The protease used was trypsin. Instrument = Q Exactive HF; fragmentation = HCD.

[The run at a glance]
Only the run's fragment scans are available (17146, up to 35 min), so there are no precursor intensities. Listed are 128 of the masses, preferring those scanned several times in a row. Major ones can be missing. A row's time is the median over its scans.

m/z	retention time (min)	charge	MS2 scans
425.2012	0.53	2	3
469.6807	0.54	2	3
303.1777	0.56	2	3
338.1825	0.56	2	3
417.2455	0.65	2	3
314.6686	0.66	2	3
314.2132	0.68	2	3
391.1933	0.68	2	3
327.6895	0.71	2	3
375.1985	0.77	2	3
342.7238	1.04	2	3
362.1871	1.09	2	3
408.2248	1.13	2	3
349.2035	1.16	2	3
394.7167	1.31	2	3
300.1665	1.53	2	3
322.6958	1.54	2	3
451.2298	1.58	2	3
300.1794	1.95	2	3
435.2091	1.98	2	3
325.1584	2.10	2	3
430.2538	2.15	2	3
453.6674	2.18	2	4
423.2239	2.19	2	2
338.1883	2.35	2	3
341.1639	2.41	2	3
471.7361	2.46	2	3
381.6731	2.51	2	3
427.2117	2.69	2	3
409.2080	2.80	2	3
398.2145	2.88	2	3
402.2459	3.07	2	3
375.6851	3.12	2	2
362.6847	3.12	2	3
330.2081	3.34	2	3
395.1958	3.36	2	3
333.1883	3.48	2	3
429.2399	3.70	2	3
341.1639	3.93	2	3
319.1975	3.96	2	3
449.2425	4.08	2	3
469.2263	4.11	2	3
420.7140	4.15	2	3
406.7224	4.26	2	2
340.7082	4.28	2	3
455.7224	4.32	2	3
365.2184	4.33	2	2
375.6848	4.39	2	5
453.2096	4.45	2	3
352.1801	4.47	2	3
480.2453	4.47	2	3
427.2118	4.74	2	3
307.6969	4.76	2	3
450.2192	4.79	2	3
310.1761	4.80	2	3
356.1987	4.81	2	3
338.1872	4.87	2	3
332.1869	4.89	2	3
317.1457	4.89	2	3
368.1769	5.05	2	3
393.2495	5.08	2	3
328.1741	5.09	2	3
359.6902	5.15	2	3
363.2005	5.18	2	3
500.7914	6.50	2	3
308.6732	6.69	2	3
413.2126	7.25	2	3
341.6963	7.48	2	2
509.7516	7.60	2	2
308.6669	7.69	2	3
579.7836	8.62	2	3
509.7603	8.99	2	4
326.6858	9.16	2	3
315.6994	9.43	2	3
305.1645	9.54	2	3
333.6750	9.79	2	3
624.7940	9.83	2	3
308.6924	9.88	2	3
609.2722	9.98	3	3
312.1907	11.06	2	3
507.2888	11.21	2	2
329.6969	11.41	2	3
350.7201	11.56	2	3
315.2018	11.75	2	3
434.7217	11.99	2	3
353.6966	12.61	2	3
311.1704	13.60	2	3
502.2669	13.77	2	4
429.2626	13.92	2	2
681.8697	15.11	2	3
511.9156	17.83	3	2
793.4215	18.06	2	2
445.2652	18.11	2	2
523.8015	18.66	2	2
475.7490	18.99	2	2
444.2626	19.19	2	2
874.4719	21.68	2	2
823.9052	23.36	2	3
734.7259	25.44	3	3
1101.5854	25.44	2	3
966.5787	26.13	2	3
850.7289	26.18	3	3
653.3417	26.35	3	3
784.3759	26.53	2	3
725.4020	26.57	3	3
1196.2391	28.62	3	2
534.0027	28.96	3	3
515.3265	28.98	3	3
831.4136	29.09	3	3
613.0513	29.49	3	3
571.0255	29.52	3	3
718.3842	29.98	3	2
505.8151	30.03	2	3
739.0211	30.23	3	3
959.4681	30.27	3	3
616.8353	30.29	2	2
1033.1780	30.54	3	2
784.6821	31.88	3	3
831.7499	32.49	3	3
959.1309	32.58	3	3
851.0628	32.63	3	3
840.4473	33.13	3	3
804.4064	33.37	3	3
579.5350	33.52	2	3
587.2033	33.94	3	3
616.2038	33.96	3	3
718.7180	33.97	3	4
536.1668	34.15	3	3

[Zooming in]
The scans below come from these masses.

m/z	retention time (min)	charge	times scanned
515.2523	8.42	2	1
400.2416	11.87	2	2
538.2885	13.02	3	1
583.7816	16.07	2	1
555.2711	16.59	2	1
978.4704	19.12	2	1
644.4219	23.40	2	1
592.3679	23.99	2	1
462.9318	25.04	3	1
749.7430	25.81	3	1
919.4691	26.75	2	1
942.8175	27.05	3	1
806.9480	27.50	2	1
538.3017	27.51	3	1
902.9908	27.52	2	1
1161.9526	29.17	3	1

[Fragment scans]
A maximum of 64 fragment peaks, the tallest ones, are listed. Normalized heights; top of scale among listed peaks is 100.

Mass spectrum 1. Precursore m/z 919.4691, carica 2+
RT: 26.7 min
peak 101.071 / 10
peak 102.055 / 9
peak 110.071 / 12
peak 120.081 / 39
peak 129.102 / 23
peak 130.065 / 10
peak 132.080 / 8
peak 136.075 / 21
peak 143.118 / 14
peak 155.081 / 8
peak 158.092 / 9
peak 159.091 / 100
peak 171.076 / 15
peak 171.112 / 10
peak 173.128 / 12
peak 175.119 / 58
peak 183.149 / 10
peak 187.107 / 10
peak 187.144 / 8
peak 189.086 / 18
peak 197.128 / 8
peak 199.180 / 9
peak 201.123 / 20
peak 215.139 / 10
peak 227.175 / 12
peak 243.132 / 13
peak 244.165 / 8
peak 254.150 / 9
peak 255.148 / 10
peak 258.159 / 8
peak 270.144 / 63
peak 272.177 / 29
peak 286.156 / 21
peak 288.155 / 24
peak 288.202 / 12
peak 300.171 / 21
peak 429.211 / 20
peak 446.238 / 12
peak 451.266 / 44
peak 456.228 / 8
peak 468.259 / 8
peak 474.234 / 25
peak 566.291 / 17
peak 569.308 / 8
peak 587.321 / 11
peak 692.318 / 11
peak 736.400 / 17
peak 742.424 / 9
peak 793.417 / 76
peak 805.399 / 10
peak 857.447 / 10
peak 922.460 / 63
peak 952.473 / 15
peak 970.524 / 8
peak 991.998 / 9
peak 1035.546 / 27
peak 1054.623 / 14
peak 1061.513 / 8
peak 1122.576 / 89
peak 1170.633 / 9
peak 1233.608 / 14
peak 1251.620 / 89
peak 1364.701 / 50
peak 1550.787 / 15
Labelled peaks: 175.12 -> y1 +R | 288.20 -> y2 +L | 451.27 -> y3 +Y | 566.29 -> y4 +D | 736.40 -> y6 +GI | 793.42 -> y7 +G | 922.46 -> y8 +E | 1035.55 -> y9 +L | 1122.58 -> y10 +S | 1251.62 -> y11 +E | 1364.70 -> y12 +L | 1550.79 -> y13 +W | 189.09 -> b2 +TS | 288.16 -> b3 +V | 474.23 -> b4 +W | 587.32 -> b5 +L | 158.09 -> y1-17 | 1233.61 -> y11-18 | 171.08 -> b2-18 | 270.14 -> b3-18 | 456.23 -> b4-18 | 569.31 -> b5-18 | 446.24 -> a4 | 143.12 -> int GI-28 | 171.11 -> int GI | 173.13 -> int SL-28 | 187.11 -> int SV | 201.12 -> int SL | 215.14 -> int LE-28 | 243.13 -> int LE | 258.16 -> int VW-28 | 272.18 -> int WL-28 | 286.16 -> int VW | 300.17 -> int WL | 429.21 -> int WLE | 102.06 -> immonium E | 136.08 -> immonium Y | 159.09 -> immonium W
Proposed peptide: TSVWLESLEGGIDYLR 99%

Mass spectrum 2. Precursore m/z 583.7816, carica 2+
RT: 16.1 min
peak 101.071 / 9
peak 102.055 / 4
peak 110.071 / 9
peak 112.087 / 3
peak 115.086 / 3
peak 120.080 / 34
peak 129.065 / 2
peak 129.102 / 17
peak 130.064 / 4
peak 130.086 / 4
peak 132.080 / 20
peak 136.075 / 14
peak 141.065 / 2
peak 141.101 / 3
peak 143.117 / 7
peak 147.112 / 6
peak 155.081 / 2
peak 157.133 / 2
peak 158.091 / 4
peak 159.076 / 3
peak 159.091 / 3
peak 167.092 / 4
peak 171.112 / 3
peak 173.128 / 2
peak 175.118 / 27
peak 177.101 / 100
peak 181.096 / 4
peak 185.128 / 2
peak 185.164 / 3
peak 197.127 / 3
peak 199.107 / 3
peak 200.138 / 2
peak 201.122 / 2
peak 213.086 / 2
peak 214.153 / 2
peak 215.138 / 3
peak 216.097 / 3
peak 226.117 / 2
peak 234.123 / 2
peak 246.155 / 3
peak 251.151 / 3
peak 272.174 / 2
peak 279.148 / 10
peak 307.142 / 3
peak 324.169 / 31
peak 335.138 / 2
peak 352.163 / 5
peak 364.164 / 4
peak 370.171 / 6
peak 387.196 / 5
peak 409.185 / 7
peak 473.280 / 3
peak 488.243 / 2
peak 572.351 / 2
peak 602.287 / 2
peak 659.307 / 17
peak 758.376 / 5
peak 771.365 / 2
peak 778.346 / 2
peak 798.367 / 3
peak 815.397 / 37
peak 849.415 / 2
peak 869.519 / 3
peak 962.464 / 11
Labelled peaks: 175.12 -> y1 +R | 387.20 -> y3 +PD | 488.24 -> y4 +T | 602.29 -> y5 +N | 659.31 -> y6 +G | 758.38 -> y7 +V | 815.40 -> y8 +G | 962.46 -> y9 +F | 352.16 -> b2 +(+57.02)-FF | 409.19 -> b3 +G | 158.09 -> y1-17 | 370.17 -> y3-17 | 798.37 -> y8-17 | 177.10 -> a1 | 324.17 -> a2 | 171.11 -> int TP-28 | 181.10 -> int TP-18 | 199.11 -> int TP | 213.09 -> int PD | 216.10 -> int NT | 112.09 -> immonium R-17 | 120.08 -> immonium F
Proposed peptide: (+57.02)-FFGVGNTPDR 80%

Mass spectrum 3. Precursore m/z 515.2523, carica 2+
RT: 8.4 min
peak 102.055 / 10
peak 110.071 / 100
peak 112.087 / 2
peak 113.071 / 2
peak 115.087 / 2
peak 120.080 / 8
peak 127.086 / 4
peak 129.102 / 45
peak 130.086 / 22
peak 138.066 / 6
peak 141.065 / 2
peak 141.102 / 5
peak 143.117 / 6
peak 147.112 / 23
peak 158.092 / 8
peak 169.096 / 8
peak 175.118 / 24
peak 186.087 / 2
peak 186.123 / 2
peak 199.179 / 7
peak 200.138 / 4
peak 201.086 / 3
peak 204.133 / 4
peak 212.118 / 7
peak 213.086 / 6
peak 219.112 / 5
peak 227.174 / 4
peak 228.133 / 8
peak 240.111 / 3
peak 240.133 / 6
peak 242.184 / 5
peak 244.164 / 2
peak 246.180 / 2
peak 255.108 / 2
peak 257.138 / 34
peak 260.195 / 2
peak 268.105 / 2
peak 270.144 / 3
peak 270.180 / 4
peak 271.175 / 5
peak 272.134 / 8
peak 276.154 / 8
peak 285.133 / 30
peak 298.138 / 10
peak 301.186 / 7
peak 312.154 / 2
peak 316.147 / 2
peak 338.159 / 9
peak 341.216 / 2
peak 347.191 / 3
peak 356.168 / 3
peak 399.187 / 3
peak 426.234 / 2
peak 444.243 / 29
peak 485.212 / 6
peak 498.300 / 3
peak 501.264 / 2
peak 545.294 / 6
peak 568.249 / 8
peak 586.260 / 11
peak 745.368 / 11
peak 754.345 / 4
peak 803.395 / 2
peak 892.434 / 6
Labelled peaks: 147.11 -> y1 +K | 276.15 -> y2 +E | 347.19 -> y3 +A | 444.24 -> y4 +P | 545.29 -> y5 +T | 745.37 -> y7 +AE | 892.43 -> y8 +F | 285.13 -> b2 +HF | 356.17 -> b3 +A | 485.21 -> b4 +E | 586.26 -> b5 +T | 754.35 -> b7 +PA | 129.10 -> y1-18 | 130.09 -> y1-17 | 426.23 -> y4-18 | 338.16 -> b3-18 | 568.25 -> b5-18 | 257.14 -> a2 | 141.10 -> int PA-28 | 169.10 -> int PA | 201.09 -> int AE | 219.11 -> int FA | 270.14 -> int TPA | 298.14 -> int PAE | 399.19 -> int AETP | 102.06 -> immonium E | 110.07 -> immonium H | 120.08 -> immonium F
Proposed peptide: HFAETPAEK 99%

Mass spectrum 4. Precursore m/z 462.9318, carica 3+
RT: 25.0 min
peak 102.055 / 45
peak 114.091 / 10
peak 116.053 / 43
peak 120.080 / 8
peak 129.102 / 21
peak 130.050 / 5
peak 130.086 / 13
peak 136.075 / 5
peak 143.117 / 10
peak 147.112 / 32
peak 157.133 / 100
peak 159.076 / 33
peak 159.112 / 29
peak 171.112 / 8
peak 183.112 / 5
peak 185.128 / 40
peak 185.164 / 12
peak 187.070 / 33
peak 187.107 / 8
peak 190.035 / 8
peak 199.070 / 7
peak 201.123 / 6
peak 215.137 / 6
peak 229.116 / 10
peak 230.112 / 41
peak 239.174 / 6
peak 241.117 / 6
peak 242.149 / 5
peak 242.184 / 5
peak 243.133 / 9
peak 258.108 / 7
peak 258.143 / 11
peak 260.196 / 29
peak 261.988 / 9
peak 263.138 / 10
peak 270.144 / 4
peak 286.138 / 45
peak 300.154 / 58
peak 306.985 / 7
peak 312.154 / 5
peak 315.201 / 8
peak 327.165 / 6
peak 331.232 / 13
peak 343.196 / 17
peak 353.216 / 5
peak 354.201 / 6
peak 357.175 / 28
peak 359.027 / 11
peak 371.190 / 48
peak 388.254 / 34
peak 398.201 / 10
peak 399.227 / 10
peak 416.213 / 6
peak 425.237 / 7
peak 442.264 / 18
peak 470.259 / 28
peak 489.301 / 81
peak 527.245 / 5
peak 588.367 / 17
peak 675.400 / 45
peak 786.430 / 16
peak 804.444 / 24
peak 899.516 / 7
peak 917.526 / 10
Labelled peaks: 147.11 -> y1 +K | 260.20 -> y2 +L | 331.23 -> y3 +A | 388.25 -> y4 +G | 489.30 -> y5 +T | 588.37 -> y6 +V | 675.40 -> y7 +S | 804.44 -> y8 +E | 917.53 -> y9 +I | 185.13 -> b2 +AL | 300.15 -> b3 +D | 371.19 -> b4 +A | 470.26 -> b5 +V | 129.10 -> y1-18 | 130.09 -> y1-17 | 242.18 -> y2-18 | 786.43 -> y8-18 | 899.52 -> y9-18 | 157.13 -> a2 | 343.20 -> a4 | 442.26 -> a5 | 143.12 -> int AV-28 | 159.08 -> int TG | 159.11 -> int SV-28 | 171.11 -> int AV | 183.11 -> int VT-18 | 187.07 -> int DA | 187.11 -> int SV | 201.12 -> int VT | 215.14 -> int IE-28 | 229.12 -> int LD | 230.11 -> int TGA | 242.15 -> int GAL | 243.13 -> int IE | 258.14 -> int VTG | 286.14 -> int DAV | 102.06 -> immonium E
Proposed peptide: ALDAVIESVTGALK 99%

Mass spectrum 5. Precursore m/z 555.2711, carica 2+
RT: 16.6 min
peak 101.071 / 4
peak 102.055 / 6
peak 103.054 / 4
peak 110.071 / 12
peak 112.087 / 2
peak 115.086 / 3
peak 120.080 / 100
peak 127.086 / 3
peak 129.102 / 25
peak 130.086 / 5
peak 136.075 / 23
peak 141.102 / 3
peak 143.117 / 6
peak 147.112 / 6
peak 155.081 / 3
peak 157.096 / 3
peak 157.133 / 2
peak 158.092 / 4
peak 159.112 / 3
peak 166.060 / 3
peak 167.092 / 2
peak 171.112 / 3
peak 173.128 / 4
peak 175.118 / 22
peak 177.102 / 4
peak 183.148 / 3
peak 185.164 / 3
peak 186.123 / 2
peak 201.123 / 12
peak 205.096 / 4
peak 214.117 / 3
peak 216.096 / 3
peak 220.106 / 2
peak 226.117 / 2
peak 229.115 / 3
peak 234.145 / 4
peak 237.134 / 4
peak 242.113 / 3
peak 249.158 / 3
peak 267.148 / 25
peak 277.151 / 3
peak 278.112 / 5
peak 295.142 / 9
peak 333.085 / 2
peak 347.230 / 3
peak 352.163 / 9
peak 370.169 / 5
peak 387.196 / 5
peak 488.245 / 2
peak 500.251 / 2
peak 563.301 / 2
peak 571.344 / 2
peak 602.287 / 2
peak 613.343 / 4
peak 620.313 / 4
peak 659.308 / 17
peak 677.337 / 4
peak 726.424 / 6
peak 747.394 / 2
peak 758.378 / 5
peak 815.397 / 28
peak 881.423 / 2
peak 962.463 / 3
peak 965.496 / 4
Labelled peaks: 175.12 -> y1 +R | 387.20 -> y3 +PD | 488.25 -> y4 +T | 602.29 -> y5 +N | 659.31 -> y6 +G | 758.38 -> y7 +V | 815.40 -> y8 +G | 962.46 -> y9 +F | 295.14 -> b2 +FF | 352.16 -> b3 +G | 158.09 -> y1-17 | 370.17 -> y3-17 | 267.15 -> a2 | 129.10 -> int GV-28 | 157.10 -> int GV | 177.10 -> int FG-28 | 205.10 -> int FG | 214.12 -> int GVG | 216.10 -> int NT | 112.09 -> immonium R-17 | 120.08 -> immonium F
Proposed peptide: FFGVGNTPDR 99%

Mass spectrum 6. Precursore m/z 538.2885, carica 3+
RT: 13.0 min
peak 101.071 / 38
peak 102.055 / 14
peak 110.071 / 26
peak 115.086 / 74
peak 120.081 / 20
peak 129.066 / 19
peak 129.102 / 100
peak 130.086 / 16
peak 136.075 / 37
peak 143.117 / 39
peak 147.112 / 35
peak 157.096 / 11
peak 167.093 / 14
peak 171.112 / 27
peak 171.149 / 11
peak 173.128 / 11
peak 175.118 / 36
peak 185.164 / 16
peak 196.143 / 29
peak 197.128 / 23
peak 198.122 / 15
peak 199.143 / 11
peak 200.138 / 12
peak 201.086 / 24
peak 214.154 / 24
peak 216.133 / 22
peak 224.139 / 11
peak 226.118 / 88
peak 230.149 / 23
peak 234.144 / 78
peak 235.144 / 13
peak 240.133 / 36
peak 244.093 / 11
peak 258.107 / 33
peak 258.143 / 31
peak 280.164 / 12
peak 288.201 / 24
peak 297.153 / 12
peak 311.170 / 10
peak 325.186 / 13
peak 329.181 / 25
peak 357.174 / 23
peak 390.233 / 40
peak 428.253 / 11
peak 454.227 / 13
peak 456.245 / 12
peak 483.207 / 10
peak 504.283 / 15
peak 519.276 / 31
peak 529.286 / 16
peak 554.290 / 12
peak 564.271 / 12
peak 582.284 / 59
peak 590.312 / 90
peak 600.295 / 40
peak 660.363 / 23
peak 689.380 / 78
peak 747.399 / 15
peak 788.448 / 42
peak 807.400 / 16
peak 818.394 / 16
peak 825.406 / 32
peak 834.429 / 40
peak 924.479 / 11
Labelled peaks: 147.11 -> y1 +K | 234.14 -> y2 +S | 390.23 -> y4 +GV | 519.28 -> y5 +E | 590.31 -> y6 +A | 689.38 -> y7 +V | 788.45 -> y8 +V | 258.14 -> b2 +EK | 600.30 -> b6 | 825.41 -> b8 +PQ | 924.48 -> b9 +V | 129.10 -> y1-18 | 130.09 -> y1-17 | 216.13 -> y2-18 | 240.13 -> b2-18 | 454.23 -> b4-18 | 582.28 -> b6-18 | 807.40 -> b8-18 | 102.06 -> a1 | 230.15 -> a2 | 226.12 -> int GAP | 244.09 -> int DGA | 258.11 -> int AEG | 297.15 -> int APQ | 325.19 -> int PQV | 357.17 -> int VAEG | 101.07 -> immonium Q
Proposed peptide: EKVDGAPQVVAEGVSK 99%

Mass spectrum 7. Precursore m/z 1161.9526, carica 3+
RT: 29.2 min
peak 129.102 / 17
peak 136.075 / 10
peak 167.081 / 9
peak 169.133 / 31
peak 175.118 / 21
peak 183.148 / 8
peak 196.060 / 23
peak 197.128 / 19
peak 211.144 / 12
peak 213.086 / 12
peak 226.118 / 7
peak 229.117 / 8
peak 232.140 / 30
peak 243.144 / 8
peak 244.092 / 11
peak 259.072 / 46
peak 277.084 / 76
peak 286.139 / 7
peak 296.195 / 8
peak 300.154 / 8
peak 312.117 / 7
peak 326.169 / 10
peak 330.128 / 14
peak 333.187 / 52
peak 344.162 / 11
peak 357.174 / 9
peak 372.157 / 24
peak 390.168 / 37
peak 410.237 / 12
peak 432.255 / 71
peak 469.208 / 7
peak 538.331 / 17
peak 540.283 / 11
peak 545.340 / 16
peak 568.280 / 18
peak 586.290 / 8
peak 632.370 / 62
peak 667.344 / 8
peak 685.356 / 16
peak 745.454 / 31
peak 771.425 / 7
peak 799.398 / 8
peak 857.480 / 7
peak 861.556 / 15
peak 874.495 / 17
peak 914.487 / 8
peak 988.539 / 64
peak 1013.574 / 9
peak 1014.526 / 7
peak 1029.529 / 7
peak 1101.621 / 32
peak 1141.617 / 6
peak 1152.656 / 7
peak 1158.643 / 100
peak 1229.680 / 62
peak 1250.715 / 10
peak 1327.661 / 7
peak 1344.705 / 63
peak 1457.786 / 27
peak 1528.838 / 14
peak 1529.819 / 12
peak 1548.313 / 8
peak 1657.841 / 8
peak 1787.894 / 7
Labelled peaks: 175.12 -> y1 +R | 232.14 -> y2 +G | 333.19 -> y3 +T | 432.26 -> y4 +V | 545.34 -> y5 +I | 632.37 -> y6 +S | 745.45 -> y7 +I | 874.50 -> y8 +E | 988.54 -> y9 +N | 1101.62 -> y10 +L | 1158.64 -> y11 +G | 1229.68 -> y12 +A | 1344.71 -> y13 +D | 1457.79 -> y14 +L | 1528.84 -> y15 +A | 277.08 -> b2 +EM(+15.99) | 390.17 -> b3 +L | 586.29 -> b5 +PV | 685.36 -> b6 +V | 799.40 -> b7 +N | 1250.72 -> b11 | 771.43 -> b13^2 +QY | 1141.62 -> y11-17 | 213.09 -> b2-64 | 259.07 -> b2-18 | 326.17 -> b3-64 | 372.16 -> b3-18 | 469.21 -> b4-18 | 568.28 -> b5-18 | 667.34 -> b6-18 | 169.13 -> int PV-28 | 183.15 -> int LP-28 | 197.13 -> int PV | 211.14 -> int LP | 229.12 -> int VE | 243.14 -> int NK | 244.09 -> int NE | 286.14 -> int GVE | 296.20 -> int PVV | 300.15 -> int ALD | 312.12 -> int EEA-18 | 330.13 -> int EEA | 357.17 -> int LNE | 410.24 -> int PVVN | 538.33 -> int PVVNK | 136.08 -> immonium Y
Proposed peptide: EM(+15.99)LPVVNKPLIQYGVEEALDAGLNEISIVTGR 99%

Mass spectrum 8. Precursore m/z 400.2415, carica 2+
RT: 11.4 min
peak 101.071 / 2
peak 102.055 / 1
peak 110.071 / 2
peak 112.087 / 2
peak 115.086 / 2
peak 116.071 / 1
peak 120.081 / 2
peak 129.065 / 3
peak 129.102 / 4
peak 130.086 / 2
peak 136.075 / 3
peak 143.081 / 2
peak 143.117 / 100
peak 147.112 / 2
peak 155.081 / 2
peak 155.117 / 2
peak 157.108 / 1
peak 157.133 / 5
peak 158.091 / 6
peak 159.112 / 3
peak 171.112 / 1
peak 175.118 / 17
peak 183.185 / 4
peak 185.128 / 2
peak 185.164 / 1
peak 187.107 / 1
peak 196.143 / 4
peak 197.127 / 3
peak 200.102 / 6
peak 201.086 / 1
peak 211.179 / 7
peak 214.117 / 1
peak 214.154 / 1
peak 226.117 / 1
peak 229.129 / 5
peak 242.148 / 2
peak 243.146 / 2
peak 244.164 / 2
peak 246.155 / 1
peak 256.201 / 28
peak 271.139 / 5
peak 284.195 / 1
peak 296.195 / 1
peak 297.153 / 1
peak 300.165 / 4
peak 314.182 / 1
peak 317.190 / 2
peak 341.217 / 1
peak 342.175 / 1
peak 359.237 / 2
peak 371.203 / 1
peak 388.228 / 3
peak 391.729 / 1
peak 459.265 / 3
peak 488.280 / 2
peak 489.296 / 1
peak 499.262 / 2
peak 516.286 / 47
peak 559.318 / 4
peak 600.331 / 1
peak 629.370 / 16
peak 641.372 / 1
Labelled peaks: 175.12 -> y1 +R | 246.16 -> y2 +A | 317.19 -> y3 +A | 388.23 -> y4 +A | 459.27 -> y5 +A | 516.29 -> y6 +G | 629.37 -> y7 +L | 171.11 -> b1 +(+57.02)-L | 284.20 -> b2 +L | 341.22 -> b3 +G | 157.11 -> y1-18 | 158.09 -> y1-17 | 229.13 -> y2-17 | 300.17 -> y3-17 | 371.20 -> y4-17 | 499.26 -> y6-17 | 143.12 -> a1 | 256.20 -> a2 | 391.73 -> p-17^2 | 101.07 -> int GA-28 | 115.09 -> int AA-28 | 129.07 -> int GA | 143.08 -> int AA | 200.10 -> int GAA | 214.12 -> int AAA | 242.15 -> int LGA | 271.14 -> int GAAA | 112.09 -> immonium R-17
Proposed peptide: (+57.02)-LLGAAAAR 90%

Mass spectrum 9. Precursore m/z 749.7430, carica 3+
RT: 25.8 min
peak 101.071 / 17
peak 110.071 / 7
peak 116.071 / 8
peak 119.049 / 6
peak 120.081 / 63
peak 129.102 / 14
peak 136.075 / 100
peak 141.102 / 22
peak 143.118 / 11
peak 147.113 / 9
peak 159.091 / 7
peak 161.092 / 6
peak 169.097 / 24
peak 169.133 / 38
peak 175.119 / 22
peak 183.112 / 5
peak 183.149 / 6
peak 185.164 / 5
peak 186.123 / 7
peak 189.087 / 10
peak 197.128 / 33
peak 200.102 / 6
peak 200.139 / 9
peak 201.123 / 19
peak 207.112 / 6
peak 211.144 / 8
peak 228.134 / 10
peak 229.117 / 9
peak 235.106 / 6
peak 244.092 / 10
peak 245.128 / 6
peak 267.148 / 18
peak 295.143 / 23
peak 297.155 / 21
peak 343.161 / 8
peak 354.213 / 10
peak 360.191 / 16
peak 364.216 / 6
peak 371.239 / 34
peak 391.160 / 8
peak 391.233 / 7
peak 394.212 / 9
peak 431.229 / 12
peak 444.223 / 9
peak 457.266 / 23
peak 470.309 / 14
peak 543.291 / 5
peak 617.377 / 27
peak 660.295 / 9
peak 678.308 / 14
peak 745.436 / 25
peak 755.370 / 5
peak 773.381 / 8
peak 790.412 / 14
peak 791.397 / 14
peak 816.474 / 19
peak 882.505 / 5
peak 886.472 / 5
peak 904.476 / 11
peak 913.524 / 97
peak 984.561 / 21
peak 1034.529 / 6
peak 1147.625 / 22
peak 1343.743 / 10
Labelled peaks: 175.12 -> y1 +R | 371.24 -> y3 +PV | 186.12 -> y3^2 | 470.31 -> y4 +V | 617.38 -> y5 +F | 745.44 -> y6 +Q | 816.47 -> y7 +A | 913.52 -> y8 +P | 457.27 -> y8^2 | 984.56 -> y9 +A | 1147.63 -> y10 +Y | 1343.74 -> y12 +PV | 189.09 -> b2 +ST | 678.31 -> b6 | 791.40 -> b7 +I | 904.48 -> b8 +L | 354.21 -> y3-17 | 660.30 -> b6-18 | 773.38 -> b7-18 | 886.47 -> b8-18 | 161.09 -> a2 | 141.10 -> int AP-28 | 169.10 -> int AP | 169.13 -> int PV-28 | 183.15 -> int LP-28 | 197.13 -> int PV | 200.10 -> int AQ | 200.14 -> int QV-28 | 207.11 -> int YA-28 | 211.14 -> int LP | 228.13 -> int QV | 235.11 -> int YA | 244.09 -> int DQ | 297.16 -> int PAQ | 343.16 -> int DQV | 360.19 -> int PVY | 391.16 -> int FDQ | 431.23 -> int PVYA | 444.22 -> int PAQF | 543.29 -> int PAQFV | 101.07 -> immonium Q | 120.08 -> immonium F | 136.08 -> immonium Y
Proposed peptide: STFDQVILPVYAPAQFVPVR 99%

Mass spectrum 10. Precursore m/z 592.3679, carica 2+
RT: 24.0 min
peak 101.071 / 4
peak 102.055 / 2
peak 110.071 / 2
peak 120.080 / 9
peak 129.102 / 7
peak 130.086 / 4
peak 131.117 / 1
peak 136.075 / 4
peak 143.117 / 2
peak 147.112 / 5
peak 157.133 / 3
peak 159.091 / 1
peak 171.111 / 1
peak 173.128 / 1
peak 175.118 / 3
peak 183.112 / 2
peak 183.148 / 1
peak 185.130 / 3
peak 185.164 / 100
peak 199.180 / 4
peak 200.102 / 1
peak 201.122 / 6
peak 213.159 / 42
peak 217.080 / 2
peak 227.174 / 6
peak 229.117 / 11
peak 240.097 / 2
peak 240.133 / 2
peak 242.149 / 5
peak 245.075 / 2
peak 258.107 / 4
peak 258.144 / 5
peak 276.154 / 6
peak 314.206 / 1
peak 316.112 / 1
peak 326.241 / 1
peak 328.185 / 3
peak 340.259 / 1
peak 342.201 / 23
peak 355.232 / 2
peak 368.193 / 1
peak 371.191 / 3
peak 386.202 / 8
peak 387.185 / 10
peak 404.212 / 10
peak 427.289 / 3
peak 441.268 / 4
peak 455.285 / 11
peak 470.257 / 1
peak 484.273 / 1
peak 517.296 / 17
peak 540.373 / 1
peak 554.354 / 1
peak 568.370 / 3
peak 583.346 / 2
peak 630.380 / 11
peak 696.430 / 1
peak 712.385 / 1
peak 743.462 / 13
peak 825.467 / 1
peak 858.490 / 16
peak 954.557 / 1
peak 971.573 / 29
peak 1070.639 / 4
Labelled peaks: 147.11 -> y1 +K | 276.15 -> y2 +E | 404.21 -> y3 +Q | 517.30 -> y4 +L | 630.38 -> y5 +L | 743.46 -> y6 +L | 858.49 -> y7 +D | 971.57 -> y8 +L | 1070.64 -> y9 +V | 213.16 -> b2 +LV | 326.24 -> b3 +L | 441.27 -> b4 +D | 554.35 -> b5 +L | 129.10 -> y1-18 | 130.09 -> y1-17 | 258.14 -> y2-18 | 386.20 -> y3-18 | 387.19 -> y3-17 | 185.16 -> a2 | 199.18 -> int LL-28 | 201.12 -> int LD-28 | 227.17 -> int LL | 229.12 -> int LD | 240.10 -> int QE-18 | 242.15 -> int LQ | 258.11 -> int QE | 328.19 -> int VLD | 340.26 -> int LLL | 342.20 -> int LDL | 355.23 -> int LLQ | 371.19 -> int LQE | 455.29 -> int LDLL | 484.27 -> int LLQE | 101.07 -> immonium Q | 102.06 -> immonium E
Proposed peptide: LVLDLLLQEK 99%

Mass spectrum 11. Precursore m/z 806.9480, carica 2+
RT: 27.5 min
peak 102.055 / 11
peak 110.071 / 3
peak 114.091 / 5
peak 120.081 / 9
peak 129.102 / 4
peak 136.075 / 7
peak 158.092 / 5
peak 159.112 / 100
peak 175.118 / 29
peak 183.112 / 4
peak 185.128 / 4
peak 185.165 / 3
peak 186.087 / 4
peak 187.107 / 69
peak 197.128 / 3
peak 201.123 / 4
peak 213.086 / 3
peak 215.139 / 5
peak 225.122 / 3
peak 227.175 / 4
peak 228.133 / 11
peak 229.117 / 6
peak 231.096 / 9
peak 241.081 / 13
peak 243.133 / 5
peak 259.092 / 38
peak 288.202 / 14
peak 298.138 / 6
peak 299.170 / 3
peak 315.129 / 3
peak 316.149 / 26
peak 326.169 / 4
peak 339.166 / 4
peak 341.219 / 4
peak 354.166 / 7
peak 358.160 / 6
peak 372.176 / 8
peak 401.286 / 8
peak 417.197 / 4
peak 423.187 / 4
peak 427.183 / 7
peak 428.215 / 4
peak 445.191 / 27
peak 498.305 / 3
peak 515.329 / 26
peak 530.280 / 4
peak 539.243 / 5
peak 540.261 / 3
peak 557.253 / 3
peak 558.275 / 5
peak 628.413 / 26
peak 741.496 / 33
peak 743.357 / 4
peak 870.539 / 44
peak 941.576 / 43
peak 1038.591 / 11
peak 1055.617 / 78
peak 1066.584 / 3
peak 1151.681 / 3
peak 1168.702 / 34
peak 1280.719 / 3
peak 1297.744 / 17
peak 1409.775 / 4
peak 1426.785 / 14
Labelled peaks: 175.12 -> y1 +R | 288.20 -> y2 +L | 401.29 -> y3 +L | 515.33 -> y4 +N | 628.41 -> y5 +L | 741.50 -> y6 +L | 870.54 -> y7 +E | 941.58 -> y8 +A | 1055.62 -> y9 +N | 1168.70 -> y10 +L | 1297.74 -> y11 +E | 1426.79 -> y12 +E | 187.11 -> b2 +SV | 316.15 -> b3 +E | 445.19 -> b4 +E | 558.28 -> b5 +L | 743.36 -> b7 +NA | 158.09 -> y1-17 | 498.31 -> y4-17 | 1038.59 -> y9-17 | 1151.68 -> y10-17 | 1280.72 -> y11-17 | 298.14 -> b3-18 | 427.18 -> b4-18 | 540.26 -> b5-18 | 159.11 -> a2 | 417.20 -> a4 | 530.28 -> a5 | 186.09 -> int NA | 201.12 -> int VE-28 | 215.14 -> int EL-28 | 225.12 -> int EL-18 | 227.18 -> int LL | 228.13 -> int LN | 229.12 -> int VE | 231.10 -> int EE-28 | 241.08 -> int EE-18 | 243.13 -> int EL | 259.09 -> int EE | 299.17 -> int LNA | 315.13 -> int NAE | 341.22 -> int LLN | 354.17 -> int EEL-18 | 358.16 -> int VEE | 372.18 -> int EEL | 428.22 -> int ELNA | 102.06 -> immonium E
Proposed peptide: SVEELNAELLNLLR 99%

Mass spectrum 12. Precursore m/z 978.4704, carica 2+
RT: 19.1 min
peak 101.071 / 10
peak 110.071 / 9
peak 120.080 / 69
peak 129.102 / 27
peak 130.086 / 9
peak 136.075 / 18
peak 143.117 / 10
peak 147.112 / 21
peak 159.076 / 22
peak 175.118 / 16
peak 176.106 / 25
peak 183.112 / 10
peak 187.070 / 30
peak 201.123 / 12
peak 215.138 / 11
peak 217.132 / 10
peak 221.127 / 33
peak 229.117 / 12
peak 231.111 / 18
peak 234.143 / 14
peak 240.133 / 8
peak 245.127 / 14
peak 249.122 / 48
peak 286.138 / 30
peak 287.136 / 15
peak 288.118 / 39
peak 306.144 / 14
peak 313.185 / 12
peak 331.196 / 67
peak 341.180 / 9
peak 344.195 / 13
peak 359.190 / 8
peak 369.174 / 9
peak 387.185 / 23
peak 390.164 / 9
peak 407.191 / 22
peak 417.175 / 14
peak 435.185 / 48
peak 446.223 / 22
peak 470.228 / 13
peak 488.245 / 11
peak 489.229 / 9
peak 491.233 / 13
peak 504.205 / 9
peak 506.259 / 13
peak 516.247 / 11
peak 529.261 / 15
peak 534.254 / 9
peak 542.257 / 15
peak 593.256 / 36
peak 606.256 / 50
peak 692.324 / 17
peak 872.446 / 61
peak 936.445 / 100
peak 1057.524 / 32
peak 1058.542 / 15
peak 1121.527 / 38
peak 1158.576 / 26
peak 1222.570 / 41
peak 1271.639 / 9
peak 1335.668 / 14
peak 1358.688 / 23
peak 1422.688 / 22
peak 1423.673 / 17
Labelled peaks: 147.11 -> y1 +K | 234.14 -> y2 +S | 331.20 -> y3 +P | 446.22 -> y4 +D | 593.26 -> y5 +M(+15.99) | 692.32 -> y6 +V | 936.45 -> y8 +PF | 1121.53 -> y10 +GQ | 1222.57 -> y11 +T | 1422.69 -> y13 +SL | 249.12 -> b2 +FT | 306.14 -> b3 +G | 435.19 -> b4 +E | 534.25 -> b5 +V | 129.10 -> y1-18 | 130.09 -> y1-17 | 313.19 -> y3-18 | 529.26 -> y5-64 | 872.45 -> y8-64 | 1057.52 -> y10-64 | 1158.58 -> y11-64 | 1358.69 -> y13-64 | 231.11 -> b2-18 | 417.18 -> b4-18 | 516.25 -> b5-18 | 221.13 -> a2 | 407.19 -> a4 | 506.26 -> a5 | 159.08 -> int TG | 183.11 -> int SL-18 | 187.07 -> int GE | 201.12 -> int SL | 215.14 -> int LT | 217.13 -> int PF-28 | 229.12 -> int EV | 245.13 -> int PF | 286.14 -> int GEV | 287.14 -> int TGQ | 288.12 -> int TGE | 344.20 -> int PFV | 359.19 -> int SLTG | 387.19 -> int TGEV | 491.23 -> int PFVM(+15.99) | 606.26 -> int PFVM(+15.99)D | 101.07 -> immonium Q | 120.08 -> immonium F
Proposed peptide: FTGEVSLTGQPFVM(+15.99)DPSK 99%

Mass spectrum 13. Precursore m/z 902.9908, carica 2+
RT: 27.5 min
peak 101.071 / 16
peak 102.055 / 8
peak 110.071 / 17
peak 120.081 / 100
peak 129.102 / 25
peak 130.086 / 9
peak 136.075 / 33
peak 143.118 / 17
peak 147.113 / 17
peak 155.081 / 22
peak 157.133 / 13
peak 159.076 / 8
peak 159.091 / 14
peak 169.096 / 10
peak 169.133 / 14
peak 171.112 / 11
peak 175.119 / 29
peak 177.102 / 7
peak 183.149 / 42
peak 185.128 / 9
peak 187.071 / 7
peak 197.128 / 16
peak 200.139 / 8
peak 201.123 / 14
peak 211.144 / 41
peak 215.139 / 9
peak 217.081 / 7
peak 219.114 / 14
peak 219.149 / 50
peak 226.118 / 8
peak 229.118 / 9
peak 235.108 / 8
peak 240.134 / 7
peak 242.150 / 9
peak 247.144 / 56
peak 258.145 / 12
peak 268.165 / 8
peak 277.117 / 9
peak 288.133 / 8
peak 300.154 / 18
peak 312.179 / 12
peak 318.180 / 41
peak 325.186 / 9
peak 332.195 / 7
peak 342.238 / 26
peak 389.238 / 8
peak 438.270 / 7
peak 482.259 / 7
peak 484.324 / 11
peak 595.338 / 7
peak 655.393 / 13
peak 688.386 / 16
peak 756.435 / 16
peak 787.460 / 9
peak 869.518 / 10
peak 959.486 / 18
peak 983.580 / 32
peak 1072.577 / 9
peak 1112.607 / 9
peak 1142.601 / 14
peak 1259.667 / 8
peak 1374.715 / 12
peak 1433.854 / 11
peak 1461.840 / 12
Labelled peaks: 147.11 -> y1 +K | 389.24 -> y3 +LE | 688.39 -> y6 +GEI | 787.46 -> y7 +V | 983.58 -> y9 +PV | 1112.61 -> y10 +E | 1374.72 -> y12 +DF | 247.14 -> b2 +FV | 318.18 -> b3 +A | 129.10 -> y1-18 | 130.09 -> y1-17 | 258.15 -> y2-18 | 219.15 -> a2 | 300.15 -> int AID | 482.26 -> int PVVGE | 102.06 -> immonium E | 120.08 -> immonium F
Proposed peptide: FVAIDFEPVVGEILEK 99%

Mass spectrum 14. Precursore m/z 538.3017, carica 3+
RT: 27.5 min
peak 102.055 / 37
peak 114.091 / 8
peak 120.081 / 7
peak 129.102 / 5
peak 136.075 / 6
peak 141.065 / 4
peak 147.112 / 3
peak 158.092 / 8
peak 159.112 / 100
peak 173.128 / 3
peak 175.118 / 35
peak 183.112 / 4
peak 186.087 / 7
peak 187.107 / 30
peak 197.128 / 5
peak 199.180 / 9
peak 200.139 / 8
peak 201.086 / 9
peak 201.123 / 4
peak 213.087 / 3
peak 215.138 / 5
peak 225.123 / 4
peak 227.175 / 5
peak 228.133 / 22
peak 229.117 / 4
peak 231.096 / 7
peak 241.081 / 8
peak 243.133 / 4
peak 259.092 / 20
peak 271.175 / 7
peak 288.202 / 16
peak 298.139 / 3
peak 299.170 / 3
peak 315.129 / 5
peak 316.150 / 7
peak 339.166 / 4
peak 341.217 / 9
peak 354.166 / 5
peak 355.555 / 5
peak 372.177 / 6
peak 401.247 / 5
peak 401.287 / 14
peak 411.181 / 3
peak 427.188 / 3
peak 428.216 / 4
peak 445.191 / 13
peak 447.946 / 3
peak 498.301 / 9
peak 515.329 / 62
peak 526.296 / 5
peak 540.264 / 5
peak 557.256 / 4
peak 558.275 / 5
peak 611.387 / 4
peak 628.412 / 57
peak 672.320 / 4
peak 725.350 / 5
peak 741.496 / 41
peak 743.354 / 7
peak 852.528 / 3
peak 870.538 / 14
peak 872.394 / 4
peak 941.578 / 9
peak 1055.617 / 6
The same neutral mass as scan 11, in a different charge state and at about the same time. Recurring here: scan 11's y2, y3, y4, y5, y6, y7, y8 and y9.
Labelled peaks: 175.12 -> y1 +R | 288.20 -> y2 +L | 401.29 -> y3 +L | 515.33 -> y4 +N | 628.41 -> y5 +L | 741.50 -> y6 +L | 870.54 -> y7 +E | 941.58 -> y8 +A | 1055.62 -> y9 +N | 187.11 -> b2 +SV | 316.15 -> b3 +E | 445.19 -> b4 +E | 558.28 -> b5 +L | 672.32 -> b6 +N | 743.35 -> b7 +A | 872.39 -> b8 +E | 158.09 -> y1-17 | 271.18 -> y2-17 | 498.30 -> y4-17 | 611.39 -> y5-17 | 852.53 -> y7-18 | 298.14 -> b3-18 | 540.26 -> b5-18 | 725.35 -> b7-18 | 159.11 -> a2 | 186.09 -> int NA | 199.18 -> int LL-28 | 200.14 -> int LN-28 | 201.09 -> int AE | 201.12 -> int VE-28 | 215.14 -> int EL-28 | 225.12 -> int EL-18 | 227.18 -> int LL | 228.13 -> int LN | 229.12 -> int VE | 231.10 -> int EE-28 | 241.08 -> int EE-18 | 243.13 -> int EL | 259.09 -> int EE | 299.17 -> int LNA | 315.13 -> int NAE | 341.22 -> int LLN | 354.17 -> int EEL-18 | 372.18 -> int EEL | 428.22 -> int ELNA | 102.06 -> immonium E
Proposed peptide: SVEELNAELLNLLR 99%

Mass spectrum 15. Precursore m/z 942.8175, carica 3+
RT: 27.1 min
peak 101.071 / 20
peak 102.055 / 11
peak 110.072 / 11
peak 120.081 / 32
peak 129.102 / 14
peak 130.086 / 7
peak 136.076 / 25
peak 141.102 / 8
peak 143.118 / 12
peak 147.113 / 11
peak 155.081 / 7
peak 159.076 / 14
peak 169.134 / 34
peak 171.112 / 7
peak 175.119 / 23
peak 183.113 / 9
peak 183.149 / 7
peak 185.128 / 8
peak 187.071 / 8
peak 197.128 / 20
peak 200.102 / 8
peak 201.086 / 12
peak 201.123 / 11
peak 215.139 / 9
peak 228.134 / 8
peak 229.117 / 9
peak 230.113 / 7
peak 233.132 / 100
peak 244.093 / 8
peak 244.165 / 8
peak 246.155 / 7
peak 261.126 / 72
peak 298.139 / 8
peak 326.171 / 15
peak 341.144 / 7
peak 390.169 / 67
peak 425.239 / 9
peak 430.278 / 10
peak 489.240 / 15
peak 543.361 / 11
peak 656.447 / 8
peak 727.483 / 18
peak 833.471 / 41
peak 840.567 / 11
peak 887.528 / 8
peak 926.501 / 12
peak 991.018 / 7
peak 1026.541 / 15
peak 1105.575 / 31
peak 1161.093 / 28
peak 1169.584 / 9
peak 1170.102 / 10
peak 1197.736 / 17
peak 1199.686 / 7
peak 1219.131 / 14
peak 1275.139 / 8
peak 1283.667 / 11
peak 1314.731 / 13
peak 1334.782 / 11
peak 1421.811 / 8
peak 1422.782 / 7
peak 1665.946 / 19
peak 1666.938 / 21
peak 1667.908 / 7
Labelled peaks: 175.12 -> y1 +R | 246.16 -> y2 +A | 430.28 -> y4 +AL | 543.36 -> y5 +L | 656.45 -> y6 +L | 727.48 -> y7 +A | 840.57 -> y8 +L | 1334.78 -> y12 | 1421.81 -> y13 +S | 1665.95 -> y15 +PF | 833.47 -> y15^2 | 926.50 -> y17^2 +GE | 991.02 -> y18^2 +E | 1026.54 -> y19^2 +A | 1105.58 -> y21^2 +GT | 1219.13 -> y23^2 +VQ | 1283.67 -> y24^2 +E | 261.13 -> b2 +M(+15.99)I | 390.17 -> b3 +E | 489.24 -> b4 +V | 1161.09 -> y22-17^2 | 1275.14 -> y24-17^2 | 197.13 -> b2-64 | 326.17 -> b3-64 | 425.24 -> b4-64 | 233.13 -> a2 | 159.08 -> int GT | 185.13 -> int LA | 187.07 -> int EG | 201.09 -> int AE | 201.12 -> int EV-28 | 228.13 -> int VQ | 229.12 -> int EV | 230.11 -> int GTA | 101.07 -> immonium Q | 102.06 -> immonium E | 110.07 -> immonium H | 120.08 -> immonium F | 1666.94 -> y15 M+1
Proposed peptide: M(+15.99)IEVQGTAEGEPFSHDELLALLALAR 99%

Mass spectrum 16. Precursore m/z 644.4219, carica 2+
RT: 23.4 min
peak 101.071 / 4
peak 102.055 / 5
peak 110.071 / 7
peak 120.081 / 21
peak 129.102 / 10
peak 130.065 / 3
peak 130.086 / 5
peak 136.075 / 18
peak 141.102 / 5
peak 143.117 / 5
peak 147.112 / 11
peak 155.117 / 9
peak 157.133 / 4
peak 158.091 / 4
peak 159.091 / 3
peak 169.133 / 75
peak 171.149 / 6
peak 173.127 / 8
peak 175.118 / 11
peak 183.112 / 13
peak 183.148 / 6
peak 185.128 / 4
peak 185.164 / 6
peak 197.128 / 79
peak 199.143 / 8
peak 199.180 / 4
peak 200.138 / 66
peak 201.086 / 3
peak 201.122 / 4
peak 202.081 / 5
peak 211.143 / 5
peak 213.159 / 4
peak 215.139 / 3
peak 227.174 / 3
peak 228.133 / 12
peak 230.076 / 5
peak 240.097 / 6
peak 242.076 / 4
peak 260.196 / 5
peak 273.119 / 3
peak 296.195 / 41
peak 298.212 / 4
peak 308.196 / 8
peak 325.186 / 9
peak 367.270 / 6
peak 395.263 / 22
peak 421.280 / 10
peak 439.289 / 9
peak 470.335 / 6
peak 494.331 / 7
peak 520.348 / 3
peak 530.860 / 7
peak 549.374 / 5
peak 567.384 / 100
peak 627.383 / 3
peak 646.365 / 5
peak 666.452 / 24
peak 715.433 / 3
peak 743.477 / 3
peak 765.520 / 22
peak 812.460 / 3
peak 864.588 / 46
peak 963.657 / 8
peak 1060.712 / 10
Labelled peaks: 147.11 -> y1 +K | 260.20 -> y2 +L | 470.34 -> y4 +PI | 567.38 -> y5 +P | 666.45 -> y6 +V | 765.52 -> y7 +V | 864.59 -> y8 +V | 963.66 -> y9 +V | 1060.71 -> y10 +P | 530.86 -> y10^2 | 228.13 -> b2 +NL | 325.19 -> b3 +P | 129.10 -> y1-18 | 130.09 -> y1-17 | 200.14 -> a2 | 169.13 -> int PV-28 | 171.15 -> int VV-28 | 183.15 -> int LP-28 | 197.13 -> int PV | 199.14 -> int VV | 199.18 -> int IL-28 | 211.14 -> int LP | 227.17 -> int IL | 296.20 -> int PVV | 298.21 -> int VVV | 308.20 -> int PPI | 395.26 -> int PVVV | 421.28 -> int PPIL | 494.33 -> int PVVVV
Proposed peptide: NLPVVVVPPILK 99%

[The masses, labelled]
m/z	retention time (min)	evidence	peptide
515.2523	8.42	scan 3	HFAETPAEK
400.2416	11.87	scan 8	(+57.02)-LLGAAAAR
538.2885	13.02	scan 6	EKVDGAPQVVAEGVSK
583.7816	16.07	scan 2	(+57.02)-FFGVGNTPDR (uncertain)
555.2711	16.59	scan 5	FFGVGNTPDR
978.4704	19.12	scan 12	FTGEVSLTGQPFVM(+15.99)DPSK
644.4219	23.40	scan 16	NLPVVVVPPILK
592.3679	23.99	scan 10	LVLDLLLQEK
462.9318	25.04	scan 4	ALDAVIESVTGALK
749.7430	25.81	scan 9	STFDQVILPVYAPAQFVPVR
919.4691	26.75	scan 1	TSVWLESLEGGIDYLR
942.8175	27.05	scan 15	M(+15.99)IEVQGTAEGEPFSHDELLALLALAR
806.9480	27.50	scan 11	SVEELNAELLNLLR
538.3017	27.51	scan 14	SVEELNAELLNLLR
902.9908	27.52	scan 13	FVAIDFEPVVGEILEK
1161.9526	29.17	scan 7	EM(+15.99)LPVVNKPLIQYGVEEALDAGLNEISIVTGR